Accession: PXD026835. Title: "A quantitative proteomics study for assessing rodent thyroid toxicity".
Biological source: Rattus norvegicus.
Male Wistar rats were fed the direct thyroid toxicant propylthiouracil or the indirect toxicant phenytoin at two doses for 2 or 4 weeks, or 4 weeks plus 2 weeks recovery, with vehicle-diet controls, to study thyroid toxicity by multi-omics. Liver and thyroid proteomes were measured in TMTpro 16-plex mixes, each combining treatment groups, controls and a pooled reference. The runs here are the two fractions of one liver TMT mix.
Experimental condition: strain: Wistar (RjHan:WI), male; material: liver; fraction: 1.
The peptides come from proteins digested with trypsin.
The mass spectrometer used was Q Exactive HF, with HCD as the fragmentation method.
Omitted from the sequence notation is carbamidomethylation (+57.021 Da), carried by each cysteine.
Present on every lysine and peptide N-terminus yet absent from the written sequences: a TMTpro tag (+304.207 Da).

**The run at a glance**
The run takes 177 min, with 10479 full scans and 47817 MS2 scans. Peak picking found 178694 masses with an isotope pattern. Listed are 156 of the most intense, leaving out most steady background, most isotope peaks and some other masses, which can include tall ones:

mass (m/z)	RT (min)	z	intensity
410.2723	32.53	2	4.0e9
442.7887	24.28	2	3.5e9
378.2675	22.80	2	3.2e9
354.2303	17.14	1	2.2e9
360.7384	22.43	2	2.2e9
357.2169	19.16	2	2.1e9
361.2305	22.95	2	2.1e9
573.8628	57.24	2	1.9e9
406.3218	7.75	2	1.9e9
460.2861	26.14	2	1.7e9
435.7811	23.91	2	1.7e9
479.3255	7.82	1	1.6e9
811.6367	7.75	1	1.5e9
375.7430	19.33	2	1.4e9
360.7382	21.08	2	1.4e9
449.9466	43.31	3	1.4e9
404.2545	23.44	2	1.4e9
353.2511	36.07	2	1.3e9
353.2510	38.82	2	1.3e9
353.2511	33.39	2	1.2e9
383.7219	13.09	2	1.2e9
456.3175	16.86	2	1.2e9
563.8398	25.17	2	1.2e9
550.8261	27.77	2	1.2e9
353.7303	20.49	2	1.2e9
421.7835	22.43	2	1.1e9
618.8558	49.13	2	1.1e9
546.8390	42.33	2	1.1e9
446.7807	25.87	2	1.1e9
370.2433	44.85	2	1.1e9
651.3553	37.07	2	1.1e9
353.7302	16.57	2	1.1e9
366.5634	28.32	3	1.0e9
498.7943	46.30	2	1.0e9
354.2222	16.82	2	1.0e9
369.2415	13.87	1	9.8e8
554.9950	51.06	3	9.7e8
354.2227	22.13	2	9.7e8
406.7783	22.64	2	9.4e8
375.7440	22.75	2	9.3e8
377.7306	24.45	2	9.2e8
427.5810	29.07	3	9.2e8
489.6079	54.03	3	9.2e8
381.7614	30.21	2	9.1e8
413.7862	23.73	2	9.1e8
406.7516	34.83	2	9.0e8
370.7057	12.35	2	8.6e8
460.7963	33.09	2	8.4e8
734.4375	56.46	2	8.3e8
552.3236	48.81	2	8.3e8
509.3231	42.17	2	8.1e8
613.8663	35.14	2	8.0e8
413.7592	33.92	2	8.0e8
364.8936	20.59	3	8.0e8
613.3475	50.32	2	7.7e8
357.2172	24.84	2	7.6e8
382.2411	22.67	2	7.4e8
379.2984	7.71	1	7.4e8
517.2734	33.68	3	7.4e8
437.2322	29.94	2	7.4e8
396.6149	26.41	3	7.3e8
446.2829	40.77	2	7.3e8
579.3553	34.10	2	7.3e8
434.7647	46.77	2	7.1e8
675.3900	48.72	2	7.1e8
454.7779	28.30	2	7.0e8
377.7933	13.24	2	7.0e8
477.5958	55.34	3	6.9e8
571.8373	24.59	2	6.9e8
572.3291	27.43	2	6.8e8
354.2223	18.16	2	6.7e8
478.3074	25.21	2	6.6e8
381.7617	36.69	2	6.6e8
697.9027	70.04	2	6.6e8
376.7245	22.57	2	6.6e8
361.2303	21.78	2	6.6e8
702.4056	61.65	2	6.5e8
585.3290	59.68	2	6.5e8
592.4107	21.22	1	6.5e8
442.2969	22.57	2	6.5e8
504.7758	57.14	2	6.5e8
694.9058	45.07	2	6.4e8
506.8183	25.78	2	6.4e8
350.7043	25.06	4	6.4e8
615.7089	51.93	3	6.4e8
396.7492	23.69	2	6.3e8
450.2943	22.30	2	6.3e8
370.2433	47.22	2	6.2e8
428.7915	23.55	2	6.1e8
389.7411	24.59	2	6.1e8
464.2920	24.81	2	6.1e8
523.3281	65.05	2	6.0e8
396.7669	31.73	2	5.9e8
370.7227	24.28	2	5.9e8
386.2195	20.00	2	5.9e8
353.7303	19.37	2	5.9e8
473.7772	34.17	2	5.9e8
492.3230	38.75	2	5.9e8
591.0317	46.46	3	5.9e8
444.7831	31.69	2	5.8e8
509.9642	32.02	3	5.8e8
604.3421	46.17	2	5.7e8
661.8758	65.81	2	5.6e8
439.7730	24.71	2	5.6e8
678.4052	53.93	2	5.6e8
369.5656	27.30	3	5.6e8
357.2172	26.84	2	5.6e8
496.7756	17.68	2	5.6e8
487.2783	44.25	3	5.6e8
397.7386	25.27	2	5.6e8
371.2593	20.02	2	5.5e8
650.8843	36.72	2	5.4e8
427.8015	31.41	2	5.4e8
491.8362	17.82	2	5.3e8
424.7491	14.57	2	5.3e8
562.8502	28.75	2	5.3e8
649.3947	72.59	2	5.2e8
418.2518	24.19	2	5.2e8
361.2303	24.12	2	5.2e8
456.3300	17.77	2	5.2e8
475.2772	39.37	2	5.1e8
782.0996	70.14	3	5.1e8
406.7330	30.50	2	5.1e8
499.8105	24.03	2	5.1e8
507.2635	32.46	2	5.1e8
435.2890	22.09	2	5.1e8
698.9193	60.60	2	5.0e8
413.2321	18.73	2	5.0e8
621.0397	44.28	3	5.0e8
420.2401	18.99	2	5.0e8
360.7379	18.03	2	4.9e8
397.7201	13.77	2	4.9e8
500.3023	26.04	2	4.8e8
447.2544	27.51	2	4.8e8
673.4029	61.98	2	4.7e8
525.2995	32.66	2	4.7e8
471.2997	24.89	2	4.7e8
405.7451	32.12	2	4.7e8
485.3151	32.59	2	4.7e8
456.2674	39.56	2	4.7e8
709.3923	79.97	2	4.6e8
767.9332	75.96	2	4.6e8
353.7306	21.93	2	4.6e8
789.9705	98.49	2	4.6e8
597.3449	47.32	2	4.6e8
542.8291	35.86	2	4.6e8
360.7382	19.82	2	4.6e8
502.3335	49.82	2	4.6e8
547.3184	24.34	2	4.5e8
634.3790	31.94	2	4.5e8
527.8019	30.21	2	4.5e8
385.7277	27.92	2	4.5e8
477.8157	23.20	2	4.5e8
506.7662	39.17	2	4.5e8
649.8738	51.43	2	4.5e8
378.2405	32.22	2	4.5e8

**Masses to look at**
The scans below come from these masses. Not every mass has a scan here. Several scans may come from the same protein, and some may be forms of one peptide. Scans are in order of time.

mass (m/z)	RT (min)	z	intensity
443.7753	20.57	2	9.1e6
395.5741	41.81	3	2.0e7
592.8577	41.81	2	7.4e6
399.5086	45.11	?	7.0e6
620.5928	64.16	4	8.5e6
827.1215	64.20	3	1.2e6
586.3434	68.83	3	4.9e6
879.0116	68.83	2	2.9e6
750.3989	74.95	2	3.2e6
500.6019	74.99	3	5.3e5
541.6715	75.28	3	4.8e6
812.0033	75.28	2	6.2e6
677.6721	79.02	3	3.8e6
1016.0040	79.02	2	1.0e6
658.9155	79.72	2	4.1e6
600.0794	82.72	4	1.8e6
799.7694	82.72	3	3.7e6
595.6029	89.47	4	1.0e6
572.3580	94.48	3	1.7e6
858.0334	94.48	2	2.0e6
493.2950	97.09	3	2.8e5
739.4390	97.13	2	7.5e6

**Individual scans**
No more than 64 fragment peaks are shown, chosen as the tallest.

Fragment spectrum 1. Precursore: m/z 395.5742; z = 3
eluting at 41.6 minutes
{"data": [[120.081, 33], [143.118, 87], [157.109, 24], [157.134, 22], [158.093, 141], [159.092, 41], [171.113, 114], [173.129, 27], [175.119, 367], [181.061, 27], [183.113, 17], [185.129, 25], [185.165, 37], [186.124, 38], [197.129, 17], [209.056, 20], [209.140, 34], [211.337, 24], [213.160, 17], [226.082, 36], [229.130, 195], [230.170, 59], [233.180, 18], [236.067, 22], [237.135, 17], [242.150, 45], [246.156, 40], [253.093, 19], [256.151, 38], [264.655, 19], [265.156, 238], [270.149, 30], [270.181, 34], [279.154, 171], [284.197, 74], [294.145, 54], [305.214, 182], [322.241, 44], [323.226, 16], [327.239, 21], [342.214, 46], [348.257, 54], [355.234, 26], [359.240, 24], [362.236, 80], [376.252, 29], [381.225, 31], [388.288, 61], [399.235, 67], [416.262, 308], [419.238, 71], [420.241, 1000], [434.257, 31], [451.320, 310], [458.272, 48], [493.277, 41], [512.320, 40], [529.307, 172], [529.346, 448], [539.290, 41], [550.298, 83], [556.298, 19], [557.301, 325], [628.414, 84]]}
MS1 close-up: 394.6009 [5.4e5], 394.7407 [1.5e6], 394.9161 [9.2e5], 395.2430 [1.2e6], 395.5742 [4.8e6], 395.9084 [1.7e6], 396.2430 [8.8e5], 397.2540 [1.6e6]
Leading candidate: DHVLGLAR, high
From: Complement C3 (C3, P01026)
Ion assignments: 143.118 = internal LG-CO; 157.109 = y1-H2O; 157.134 = internal LA-CO; 158.093 = y1-NH3; 171.113 = internal LG; 175.119 = y1; 185.129 = internal LA; 185.165 = internal VL-CO; 209.140 = internal HV-CO; 213.160 = internal VL; 229.130 = y2-NH3; 237.135 = internal HV; 242.150 = internal GLA; 246.156 = y2; 270.149 = b2-H2O^2+; 270.181 = internal VLG; 279.154 = b2^2+; 284.197 = internal LGL; 305.214 = intact tag; 342.214 = y3-NH3; 355.234 = internal LGLA; 359.240 = y3; 399.235 = y4-NH3; 416.262 = y4; 420.241 = b1; 512.320 = y5-NH3; 529.307 = a2; 529.346 = y5; 539.290 = b2-H2O; 557.301 = b2; 628.414 = y6

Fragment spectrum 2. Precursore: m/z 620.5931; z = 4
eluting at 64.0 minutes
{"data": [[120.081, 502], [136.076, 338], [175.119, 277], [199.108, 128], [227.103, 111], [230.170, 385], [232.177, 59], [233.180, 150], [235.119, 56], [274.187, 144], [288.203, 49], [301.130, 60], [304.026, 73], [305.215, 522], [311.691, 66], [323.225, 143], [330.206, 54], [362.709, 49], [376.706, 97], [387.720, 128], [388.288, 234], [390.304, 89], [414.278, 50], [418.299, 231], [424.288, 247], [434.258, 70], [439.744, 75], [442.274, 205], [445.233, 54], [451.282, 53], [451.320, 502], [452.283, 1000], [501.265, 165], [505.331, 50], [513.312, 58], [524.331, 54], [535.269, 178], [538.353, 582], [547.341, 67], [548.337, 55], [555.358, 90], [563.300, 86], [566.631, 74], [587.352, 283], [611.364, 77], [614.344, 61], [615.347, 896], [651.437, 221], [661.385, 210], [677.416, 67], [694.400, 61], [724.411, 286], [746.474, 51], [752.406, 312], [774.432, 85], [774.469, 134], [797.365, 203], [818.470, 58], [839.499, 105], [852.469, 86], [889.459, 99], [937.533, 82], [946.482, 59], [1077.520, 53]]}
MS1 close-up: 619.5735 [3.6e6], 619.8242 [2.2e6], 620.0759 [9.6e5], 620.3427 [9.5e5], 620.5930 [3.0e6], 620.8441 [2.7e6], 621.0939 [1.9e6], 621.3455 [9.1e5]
Leading candidate: FYHPDKEDGMLSK, low; alternatively FYHPEKDDGMLSK, low
The fragments do not clearly separate these candidates.
Ion assignments (first sequence): 120.081 = immonium F; 136.076 = immonium Y; 235.119 = internal HP; 301.130 = internal YH; 305.215 = intact tag; 376.706 = b3^2+; 424.288 = a1; 451.320 = y1; 452.283 = b1; 538.353 = y2; 548.337 = internal DK; 566.631 = b9^3+; 587.352 = a2; 615.347 = b2; 651.437 = y3; 724.411 = a3; 752.406 = b3; 774.432 = internal PDKE; 839.499 = y5; 889.459 = internal PDKED; 946.482 = b5-H2O

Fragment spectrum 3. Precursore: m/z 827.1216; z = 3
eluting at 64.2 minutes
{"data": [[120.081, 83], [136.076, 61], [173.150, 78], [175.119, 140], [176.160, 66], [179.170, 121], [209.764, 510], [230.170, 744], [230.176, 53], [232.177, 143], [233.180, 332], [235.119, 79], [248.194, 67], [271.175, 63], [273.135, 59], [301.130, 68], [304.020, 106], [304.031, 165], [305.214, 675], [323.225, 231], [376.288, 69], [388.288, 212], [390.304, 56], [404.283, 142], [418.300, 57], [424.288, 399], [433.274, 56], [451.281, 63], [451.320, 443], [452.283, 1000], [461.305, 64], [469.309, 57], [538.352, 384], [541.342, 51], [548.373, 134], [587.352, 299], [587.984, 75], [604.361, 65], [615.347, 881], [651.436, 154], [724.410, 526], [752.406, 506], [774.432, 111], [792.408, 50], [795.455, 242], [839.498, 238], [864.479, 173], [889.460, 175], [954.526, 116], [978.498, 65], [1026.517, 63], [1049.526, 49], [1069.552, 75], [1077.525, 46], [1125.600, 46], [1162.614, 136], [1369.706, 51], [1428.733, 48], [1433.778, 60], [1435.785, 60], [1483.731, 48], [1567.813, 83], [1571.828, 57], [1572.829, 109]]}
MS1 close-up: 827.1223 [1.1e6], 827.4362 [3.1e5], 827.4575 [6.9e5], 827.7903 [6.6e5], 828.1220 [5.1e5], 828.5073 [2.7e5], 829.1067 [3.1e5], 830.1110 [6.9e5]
Leading candidate: FYHPEKDDGMLSK, high
From: Complement C3 (C3, P01026)
Ion assignments: 120.081 = immonium F; 136.076 = immonium Y; 235.119 = internal HP; 273.135 = internal YH-CO; 301.130 = internal YH; 305.214 = intact tag; 424.288 = a1; 451.320 = y1; 452.283 = b1; 538.352 = y2; 587.352 = a2; 615.347 = b2; 651.436 = y3; 724.410 = a3; 752.406 = b3; 774.432 = internal PEKD; 792.408 = internal EKDD; 839.498 = y5; 864.479 = y10^2+; 889.460 = internal PEKDD; 954.526 = y6; 978.498 = b5; 1069.552 = y7

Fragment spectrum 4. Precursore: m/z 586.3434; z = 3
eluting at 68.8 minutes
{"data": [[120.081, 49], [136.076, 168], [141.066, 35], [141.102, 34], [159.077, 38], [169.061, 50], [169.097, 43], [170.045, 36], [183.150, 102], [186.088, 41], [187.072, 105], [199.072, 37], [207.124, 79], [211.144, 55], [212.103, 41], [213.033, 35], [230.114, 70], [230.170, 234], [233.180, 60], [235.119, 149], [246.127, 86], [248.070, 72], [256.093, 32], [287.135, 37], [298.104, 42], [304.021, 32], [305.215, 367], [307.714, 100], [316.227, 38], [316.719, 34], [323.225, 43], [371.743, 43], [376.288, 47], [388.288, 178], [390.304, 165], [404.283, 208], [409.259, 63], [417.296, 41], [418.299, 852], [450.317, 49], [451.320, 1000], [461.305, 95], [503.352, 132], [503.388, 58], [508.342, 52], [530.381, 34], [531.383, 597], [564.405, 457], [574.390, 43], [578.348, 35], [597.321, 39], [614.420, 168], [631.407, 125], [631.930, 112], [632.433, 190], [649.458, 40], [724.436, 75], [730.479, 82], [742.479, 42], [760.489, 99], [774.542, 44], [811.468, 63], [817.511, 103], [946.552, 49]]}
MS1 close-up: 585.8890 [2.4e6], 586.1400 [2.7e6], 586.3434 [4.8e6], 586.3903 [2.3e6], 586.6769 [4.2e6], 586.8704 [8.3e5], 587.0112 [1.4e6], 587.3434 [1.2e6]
Leading candidate: LITQGESCLK, high
From: Complement C3 (C3, P01026)
Ion assignments: 159.077 = internal GE-CO; 169.061 = internal GE-H2O; 186.088 = internal QG; 187.072 = internal GE; 212.103 = internal TQ-H2O; 230.114 = internal TQ; 248.070 = internal SC; 287.135 = internal TQG; 305.215 = intact tag; 390.304 = a1; 418.299 = b1; 451.320 = y1; 503.388 = a2; 531.383 = b2; 564.405 = y2; 614.420 = b3-H2O; 632.433 = b3; 724.436 = y3; 742.479 = b4-H2O; 760.489 = b4; 811.468 = y4; 817.511 = b5; 946.552 = b6

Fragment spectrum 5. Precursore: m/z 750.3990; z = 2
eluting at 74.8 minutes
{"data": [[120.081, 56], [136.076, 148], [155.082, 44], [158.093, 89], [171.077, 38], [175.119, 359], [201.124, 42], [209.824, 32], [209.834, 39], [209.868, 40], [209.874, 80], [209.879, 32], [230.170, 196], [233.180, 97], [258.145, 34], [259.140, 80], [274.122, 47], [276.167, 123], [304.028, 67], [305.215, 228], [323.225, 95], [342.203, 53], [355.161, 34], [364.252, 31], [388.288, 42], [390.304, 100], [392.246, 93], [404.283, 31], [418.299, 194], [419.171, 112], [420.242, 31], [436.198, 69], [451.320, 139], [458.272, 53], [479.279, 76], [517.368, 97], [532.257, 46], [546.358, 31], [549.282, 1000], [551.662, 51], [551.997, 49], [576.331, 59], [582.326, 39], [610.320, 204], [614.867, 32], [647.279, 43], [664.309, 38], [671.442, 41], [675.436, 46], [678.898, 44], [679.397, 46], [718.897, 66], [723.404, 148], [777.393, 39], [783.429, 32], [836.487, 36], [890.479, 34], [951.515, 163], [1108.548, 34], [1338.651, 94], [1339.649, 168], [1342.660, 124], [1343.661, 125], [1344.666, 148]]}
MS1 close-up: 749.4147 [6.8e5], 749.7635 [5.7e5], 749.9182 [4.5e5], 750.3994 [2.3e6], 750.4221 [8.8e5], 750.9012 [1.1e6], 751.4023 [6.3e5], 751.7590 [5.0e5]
Leading candidate: SSMILDICTR, high
From: Complement C3 (C3, P01026)
Ion assignments: 158.093 = y1-NH3; 175.119 = y1; 259.140 = y2-NH3; 274.122 = internal IC; 276.167 = y2; 305.215 = intact tag; 342.203 = internal ILD; 364.252 = a1; 392.246 = b1; 419.171 = y3-NH3; 436.198 = y3; 479.279 = b2; 532.257 = y4-NH3; 549.282 = y4; 582.326 = a3; 610.320 = b3; 647.279 = y5-NH3; 664.309 = y5; 723.404 = b4; 777.393 = y6; 836.487 = b5; 890.479 = y7; 951.515 = b6; 1108.548 = y9

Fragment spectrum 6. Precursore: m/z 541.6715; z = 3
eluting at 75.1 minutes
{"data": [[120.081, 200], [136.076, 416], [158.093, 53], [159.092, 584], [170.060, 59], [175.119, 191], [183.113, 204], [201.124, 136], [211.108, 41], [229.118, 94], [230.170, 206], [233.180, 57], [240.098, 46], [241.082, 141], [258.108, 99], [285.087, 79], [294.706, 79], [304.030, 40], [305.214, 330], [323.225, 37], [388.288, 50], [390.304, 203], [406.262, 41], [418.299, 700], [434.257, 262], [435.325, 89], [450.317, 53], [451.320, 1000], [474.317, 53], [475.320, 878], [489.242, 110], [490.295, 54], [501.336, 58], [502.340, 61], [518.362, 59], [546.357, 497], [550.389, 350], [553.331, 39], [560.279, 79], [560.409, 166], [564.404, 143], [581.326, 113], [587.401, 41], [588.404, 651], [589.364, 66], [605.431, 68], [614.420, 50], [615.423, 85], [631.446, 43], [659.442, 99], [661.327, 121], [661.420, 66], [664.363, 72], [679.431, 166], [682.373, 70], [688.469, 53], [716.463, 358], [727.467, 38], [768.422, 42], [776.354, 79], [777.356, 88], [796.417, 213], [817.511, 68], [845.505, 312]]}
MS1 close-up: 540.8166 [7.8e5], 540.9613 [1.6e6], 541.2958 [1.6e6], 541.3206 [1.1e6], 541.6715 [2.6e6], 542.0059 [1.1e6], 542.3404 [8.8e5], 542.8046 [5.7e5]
Leading candidate: IGLQEVEVK, high
From: Complement C3 (C3, P01026)
Ion assignments: 201.124 = internal EV-CO; 211.108 = internal EV-H2O; 229.118 = internal EV; 240.098 = internal QE-H2O; 258.108 = internal QE; 305.214 = intact tag; 390.304 = a1; 418.299 = b1; 451.320 = y1; 475.320 = b2; 550.389 = y2; 560.409 = a3; 588.404 = b3; 661.420 = y3-H2O; 679.431 = y3; 688.469 = a4; 716.463 = b4; 817.511 = a5; 845.505 = b5

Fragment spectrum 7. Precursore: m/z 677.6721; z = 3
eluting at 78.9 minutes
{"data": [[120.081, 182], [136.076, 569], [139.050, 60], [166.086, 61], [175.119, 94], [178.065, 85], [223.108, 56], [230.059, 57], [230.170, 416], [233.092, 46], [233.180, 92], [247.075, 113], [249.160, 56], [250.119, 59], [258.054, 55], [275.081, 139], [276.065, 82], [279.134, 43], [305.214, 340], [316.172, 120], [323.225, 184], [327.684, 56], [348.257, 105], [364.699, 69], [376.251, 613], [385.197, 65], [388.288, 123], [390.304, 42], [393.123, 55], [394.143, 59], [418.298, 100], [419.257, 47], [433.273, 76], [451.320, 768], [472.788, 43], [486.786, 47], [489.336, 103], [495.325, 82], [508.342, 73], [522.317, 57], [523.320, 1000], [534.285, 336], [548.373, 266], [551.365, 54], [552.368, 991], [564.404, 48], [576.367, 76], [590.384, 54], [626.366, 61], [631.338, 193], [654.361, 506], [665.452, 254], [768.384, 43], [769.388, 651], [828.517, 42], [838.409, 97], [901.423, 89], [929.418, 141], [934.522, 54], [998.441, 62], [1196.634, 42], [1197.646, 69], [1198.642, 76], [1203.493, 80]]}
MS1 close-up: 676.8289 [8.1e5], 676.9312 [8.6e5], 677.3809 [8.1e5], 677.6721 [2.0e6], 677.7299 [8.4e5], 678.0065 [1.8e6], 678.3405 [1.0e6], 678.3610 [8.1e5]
Leading candidate: AFMDCCNYITK, high
From: Complement C3 (C3, P01026)
Ion assignments: 120.081 = immonium F; 136.076 = immonium Y; 247.075 = internal MD; 275.081 = internal CN; 276.065 = internal DC; 305.214 = intact tag; 348.257 = a1; 376.251 = b1; 394.143 = internal FMD; 451.320 = y1; 495.325 = a2; 523.320 = b2; 552.368 = y2; 626.366 = a3; 654.361 = b3; 665.452 = y3; 769.388 = b4; 828.517 = y4; 901.423 = a5; 929.418 = b5; 1203.493 = b7

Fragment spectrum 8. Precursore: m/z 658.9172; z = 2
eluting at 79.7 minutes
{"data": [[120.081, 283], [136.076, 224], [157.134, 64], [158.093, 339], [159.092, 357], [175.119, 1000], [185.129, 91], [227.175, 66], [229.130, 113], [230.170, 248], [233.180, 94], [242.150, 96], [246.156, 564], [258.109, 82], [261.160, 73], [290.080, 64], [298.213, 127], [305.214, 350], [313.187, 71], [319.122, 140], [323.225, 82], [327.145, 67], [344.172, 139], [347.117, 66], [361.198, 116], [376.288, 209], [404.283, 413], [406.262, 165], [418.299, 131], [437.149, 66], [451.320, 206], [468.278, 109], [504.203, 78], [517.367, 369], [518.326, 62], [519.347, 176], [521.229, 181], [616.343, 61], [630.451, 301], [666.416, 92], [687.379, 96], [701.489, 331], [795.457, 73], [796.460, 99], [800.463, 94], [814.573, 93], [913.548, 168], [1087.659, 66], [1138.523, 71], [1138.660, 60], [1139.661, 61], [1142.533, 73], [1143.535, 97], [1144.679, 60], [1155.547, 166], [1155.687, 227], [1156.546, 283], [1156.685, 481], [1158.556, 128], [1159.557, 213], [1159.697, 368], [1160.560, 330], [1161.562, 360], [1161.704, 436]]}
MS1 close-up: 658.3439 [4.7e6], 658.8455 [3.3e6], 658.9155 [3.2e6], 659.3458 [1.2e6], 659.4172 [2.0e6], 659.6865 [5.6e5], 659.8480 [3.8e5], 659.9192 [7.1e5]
Leading candidate: VLIALQEAR, high
From: Complement C3 (C3, P01026)
Ion assignments: 158.093 = y1-NH3; 175.119 = y1; 229.130 = y2-NH3; 246.156 = y2; 298.213 = internal LIA; 305.214 = intact tag; 313.187 = internal ALQ; 376.288 = a1; 404.283 = b1; 517.367 = b2; 616.343 = y5; 630.451 = b3; 687.379 = y6; 701.489 = b4; 800.463 = y7; 814.573 = b5; 913.548 = y8

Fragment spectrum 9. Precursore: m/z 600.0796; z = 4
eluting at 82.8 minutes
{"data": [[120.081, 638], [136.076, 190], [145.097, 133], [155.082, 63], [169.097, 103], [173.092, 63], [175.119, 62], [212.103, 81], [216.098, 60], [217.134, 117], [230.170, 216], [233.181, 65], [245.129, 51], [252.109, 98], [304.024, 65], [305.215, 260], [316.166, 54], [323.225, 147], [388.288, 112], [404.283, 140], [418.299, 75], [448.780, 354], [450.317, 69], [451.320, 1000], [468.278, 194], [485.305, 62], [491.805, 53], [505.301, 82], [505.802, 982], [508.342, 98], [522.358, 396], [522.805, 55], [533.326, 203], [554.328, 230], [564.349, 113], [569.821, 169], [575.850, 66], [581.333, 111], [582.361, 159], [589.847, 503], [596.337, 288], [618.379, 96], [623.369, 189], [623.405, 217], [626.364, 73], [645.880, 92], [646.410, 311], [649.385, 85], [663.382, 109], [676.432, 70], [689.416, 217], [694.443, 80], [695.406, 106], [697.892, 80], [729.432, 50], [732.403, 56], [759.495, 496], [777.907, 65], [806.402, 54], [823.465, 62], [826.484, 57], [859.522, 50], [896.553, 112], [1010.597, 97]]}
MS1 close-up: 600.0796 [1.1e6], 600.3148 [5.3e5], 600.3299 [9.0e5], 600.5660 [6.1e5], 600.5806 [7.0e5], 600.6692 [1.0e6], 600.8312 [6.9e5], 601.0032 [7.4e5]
Leading candidate: VELLHNPAFCSMATAK, high
From: Complement C3 (C3, P01026)
Ion assignments: 120.081 = immonium F; 145.097 = internal AT-CO; 155.082 = internal AT-H2O; 169.097 = internal PA; 173.092 = internal AT; 212.103 = internal NP; 252.109 = internal HN; 305.215 = intact tag; 316.166 = internal PAF; 404.283 = b1; 448.780 = b5^2+; 451.320 = y1; 505.802 = b6^2+; 522.358 = y2; 533.326 = b2; 554.328 = b7^2+; 581.333 = b8-NH3^2+; 589.847 = b8^2+; 623.405 = y3; 646.410 = b3; 663.382 = b9^2+; 676.432 = y4-H2O; 694.443 = y4; 759.495 = b4; 777.907 = b11-H2O^2+; 896.553 = b5; 1010.597 = b6

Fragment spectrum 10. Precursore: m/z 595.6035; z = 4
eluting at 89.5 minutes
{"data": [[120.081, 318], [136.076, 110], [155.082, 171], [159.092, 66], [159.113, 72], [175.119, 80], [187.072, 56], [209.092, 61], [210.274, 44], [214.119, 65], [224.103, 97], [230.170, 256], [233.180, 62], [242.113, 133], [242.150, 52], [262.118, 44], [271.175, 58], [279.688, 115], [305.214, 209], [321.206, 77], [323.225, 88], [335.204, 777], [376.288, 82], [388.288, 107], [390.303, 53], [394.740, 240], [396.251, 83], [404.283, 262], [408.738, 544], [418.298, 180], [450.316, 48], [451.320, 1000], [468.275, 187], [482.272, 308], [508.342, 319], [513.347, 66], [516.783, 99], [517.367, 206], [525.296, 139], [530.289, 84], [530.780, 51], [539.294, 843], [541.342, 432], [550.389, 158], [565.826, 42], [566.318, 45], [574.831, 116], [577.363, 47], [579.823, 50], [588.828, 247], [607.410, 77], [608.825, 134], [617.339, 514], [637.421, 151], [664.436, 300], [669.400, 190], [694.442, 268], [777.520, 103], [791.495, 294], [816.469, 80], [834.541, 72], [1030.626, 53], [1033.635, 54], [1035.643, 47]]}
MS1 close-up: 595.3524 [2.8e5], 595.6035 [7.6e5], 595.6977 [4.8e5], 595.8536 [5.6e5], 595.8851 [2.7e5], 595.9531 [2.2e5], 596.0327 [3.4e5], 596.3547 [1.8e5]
Leading candidate: VHQFFNVGLIQPGSVK selected as M+1, high
From: Complement C3 (C3, P01026)
Ion assignments: 120.081 = immonium F; 155.082 = internal PG; 214.119 = internal NV; 224.103 = internal PGS-H2O; 242.113 = internal PGS; 242.150 = internal IQ; 262.118 = internal FN; 271.175 = b2^2+; 305.214 = intact tag; 335.204 = b3^2+; 376.288 = a1; 396.251 = y5^2+; 404.283 = b1; 408.738 = b4^2+; 451.320 = y1; 482.272 = b5^2+; 513.347 = a2; 530.289 = b6-H2O^2+; 530.780 = b6-NH3^2+; 539.294 = b6^2+; 541.342 = b2; 550.389 = y2; 579.823 = b7-H2O^2+; 588.828 = b7^2+; 608.825 = b8-NH3^2+; 617.339 = b8^2+; 637.421 = y3; 669.400 = b3; 694.442 = y4; 791.495 = y5; 816.469 = b4

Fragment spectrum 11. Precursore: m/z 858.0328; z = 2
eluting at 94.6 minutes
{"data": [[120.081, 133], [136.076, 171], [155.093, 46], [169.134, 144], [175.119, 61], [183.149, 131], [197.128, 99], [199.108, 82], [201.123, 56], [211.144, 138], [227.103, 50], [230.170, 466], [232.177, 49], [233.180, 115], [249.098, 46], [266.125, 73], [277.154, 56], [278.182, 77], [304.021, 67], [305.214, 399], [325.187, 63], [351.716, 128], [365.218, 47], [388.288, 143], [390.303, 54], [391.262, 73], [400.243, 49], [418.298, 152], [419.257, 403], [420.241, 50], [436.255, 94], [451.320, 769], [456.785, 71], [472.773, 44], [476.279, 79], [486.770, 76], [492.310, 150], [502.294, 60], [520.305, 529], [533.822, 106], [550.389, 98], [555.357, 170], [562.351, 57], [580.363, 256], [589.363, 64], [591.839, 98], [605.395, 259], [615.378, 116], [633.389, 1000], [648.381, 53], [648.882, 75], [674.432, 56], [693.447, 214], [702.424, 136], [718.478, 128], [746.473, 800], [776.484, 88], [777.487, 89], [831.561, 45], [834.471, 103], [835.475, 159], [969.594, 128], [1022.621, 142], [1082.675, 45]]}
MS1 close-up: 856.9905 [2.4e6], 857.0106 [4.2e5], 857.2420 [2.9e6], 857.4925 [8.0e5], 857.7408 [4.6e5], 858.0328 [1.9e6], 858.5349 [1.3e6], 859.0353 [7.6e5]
Leading candidate: NTLIIYLEK, high
From: Complement C3 (C3, P01026)
Ion assignments: 136.076 = immonium Y; 277.154 = internal IY; 305.214 = intact tag; 391.262 = a1; 419.257 = b1; 420.241 = y4-NH3^2+; 451.320 = y1; 492.310 = a2; 502.294 = b2-H2O; 520.305 = b2; 562.351 = y2-H2O; 580.363 = y2; 605.395 = a3; 615.378 = b3-H2O; 633.389 = b3; 693.447 = y3; 718.478 = a4; 746.473 = b4; 969.594 = y5; 1022.621 = b6; 1082.675 = y6

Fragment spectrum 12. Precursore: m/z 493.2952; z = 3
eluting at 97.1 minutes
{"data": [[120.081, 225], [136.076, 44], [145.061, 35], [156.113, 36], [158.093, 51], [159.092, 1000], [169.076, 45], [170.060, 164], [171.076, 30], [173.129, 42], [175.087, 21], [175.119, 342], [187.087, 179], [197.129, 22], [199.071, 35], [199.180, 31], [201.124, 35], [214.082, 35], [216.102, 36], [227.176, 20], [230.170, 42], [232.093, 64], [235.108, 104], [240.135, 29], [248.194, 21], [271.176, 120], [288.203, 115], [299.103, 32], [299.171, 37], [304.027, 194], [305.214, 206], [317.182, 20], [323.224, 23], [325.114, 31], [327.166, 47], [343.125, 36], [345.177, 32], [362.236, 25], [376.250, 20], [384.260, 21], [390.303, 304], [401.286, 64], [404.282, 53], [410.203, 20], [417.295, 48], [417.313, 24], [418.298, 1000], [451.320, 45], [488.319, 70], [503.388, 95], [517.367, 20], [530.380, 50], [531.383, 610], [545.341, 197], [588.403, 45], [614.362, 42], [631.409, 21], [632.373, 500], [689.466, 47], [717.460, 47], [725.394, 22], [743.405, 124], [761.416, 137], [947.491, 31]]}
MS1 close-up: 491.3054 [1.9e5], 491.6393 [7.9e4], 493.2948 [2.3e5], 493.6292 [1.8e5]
Leading candidate: LLWESGSLLR, high
From: Complement C3 (C3, P01026)
Ion assignments: 145.061 = internal SG; 158.093 = y1-NH3; 159.092 = immonium W; 173.129 = internal SL-CO; 175.119 = y1; 199.180 = internal LL-CO; 201.124 = internal SL; 214.082 = internal SGS-H2O; 227.176 = internal LL; 232.093 = internal SGS; 271.176 = y2-NH3; 288.203 = y2; 305.214 = intact tag; 345.177 = internal SGSL; 384.260 = y3-NH3; 390.303 = a1; 401.286 = y3; 418.298 = b1; 488.319 = y4; 503.388 = a2; 531.383 = b2; 545.341 = y5; 614.362 = y6-H2O; 632.373 = y6; 689.466 = a3; 717.460 = b3; 743.405 = y7-H2O; 761.416 = y7; 947.491 = y8

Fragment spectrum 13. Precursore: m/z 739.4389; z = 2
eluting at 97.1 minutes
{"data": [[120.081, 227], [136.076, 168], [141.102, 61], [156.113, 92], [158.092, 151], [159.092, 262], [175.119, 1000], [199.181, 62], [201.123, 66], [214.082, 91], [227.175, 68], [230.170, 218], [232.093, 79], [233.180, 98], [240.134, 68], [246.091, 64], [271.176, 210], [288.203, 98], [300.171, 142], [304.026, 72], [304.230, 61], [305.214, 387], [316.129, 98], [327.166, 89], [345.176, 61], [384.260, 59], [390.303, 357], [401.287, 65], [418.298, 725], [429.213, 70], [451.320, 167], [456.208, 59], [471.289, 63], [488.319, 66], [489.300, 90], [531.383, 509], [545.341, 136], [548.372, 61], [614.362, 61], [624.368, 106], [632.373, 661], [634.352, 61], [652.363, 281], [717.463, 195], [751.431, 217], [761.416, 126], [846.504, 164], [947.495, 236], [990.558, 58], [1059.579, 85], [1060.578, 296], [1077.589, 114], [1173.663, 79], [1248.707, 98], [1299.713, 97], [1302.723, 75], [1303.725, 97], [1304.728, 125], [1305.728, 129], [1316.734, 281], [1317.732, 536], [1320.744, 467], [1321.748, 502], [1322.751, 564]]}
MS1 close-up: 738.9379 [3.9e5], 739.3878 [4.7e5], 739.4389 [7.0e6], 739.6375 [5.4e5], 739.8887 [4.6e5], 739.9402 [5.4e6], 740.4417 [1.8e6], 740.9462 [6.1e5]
Same neutral mass as scan 12, at another charge and at about the same time. The peaks in common include scan 12's y1, y2, y3, y4, y5, y6, y7 and y8.
Leading candidate: LLWESGSLLR, high
From: Complement C3 (C3, P01026)
Ion assignments: 158.092 = y1-NH3; 159.092 = immonium W; 175.119 = y1; 199.181 = internal LL-CO; 201.123 = internal SL; 214.082 = internal SGS-H2O; 227.175 = internal LL; 232.093 = internal SGS; 271.176 = y2-NH3; 288.203 = y2; 300.171 = internal LW; 305.214 = intact tag; 316.129 = internal WE; 345.176 = internal SGSL; 384.260 = y3-NH3; 390.303 = a1; 401.287 = y3; 418.298 = b1; 429.213 = internal LWE; 471.289 = y4-NH3; 488.319 = y4; 531.383 = b2; 545.341 = y5; 614.362 = y6-H2O; 632.373 = y6; 717.463 = b3; 761.416 = y7; 846.504 = b4; 947.495 = y8; 990.558 = b6; 1059.579 = b7-H2O; 1060.578 = y9; 1077.589 = b7

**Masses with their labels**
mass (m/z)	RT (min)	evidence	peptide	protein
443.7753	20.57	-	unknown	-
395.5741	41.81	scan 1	DHVLGLAR	C3
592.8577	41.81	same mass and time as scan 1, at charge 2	DHVLGLAR	C3
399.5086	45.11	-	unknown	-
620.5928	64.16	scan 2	FYHPDKEDGMLSK (only a guess)	-
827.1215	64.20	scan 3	FYHPEKDDGMLSK	C3
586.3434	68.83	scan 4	LITQGESCLK	C3
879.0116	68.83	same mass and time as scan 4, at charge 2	LITQGESCLK	C3
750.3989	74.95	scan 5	SSMILDICTR	C3
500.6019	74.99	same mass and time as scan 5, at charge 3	SSMILDICTR	C3
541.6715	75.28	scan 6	IGLQEVEVK	C3
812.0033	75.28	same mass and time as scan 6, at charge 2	IGLQEVEVK	C3
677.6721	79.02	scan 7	AFMDCCNYITK	C3
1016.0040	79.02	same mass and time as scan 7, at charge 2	AFMDCCNYITK	C3
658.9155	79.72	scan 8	VLIALQEAR	C3
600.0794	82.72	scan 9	VELLHNPAFCSMATAK	C3
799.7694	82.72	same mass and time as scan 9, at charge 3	VELLHNPAFCSMATAK	C3
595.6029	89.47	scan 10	VHQFFNVGLIQPGSVK selected as M+1	C3
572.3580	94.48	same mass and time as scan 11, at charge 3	NTLIIYLEK	C3
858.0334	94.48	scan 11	NTLIIYLEK	C3
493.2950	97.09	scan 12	LLWESGSLLR	C3
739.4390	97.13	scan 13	LLWESGSLLR	C3

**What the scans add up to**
- Scans 1, 3, 4, 5, 6, 7, 8, 9, 10, 11, 12 and 13: 11 peptides of Complement C3 (C3, P01026). These scans cover residues 713-733, 741-748, 864-879, 905-913, 1147-1155, 1311-1320, 1382-1391, 1442-1450, 1463-1478 and 1492-1504 of its 1663 residues.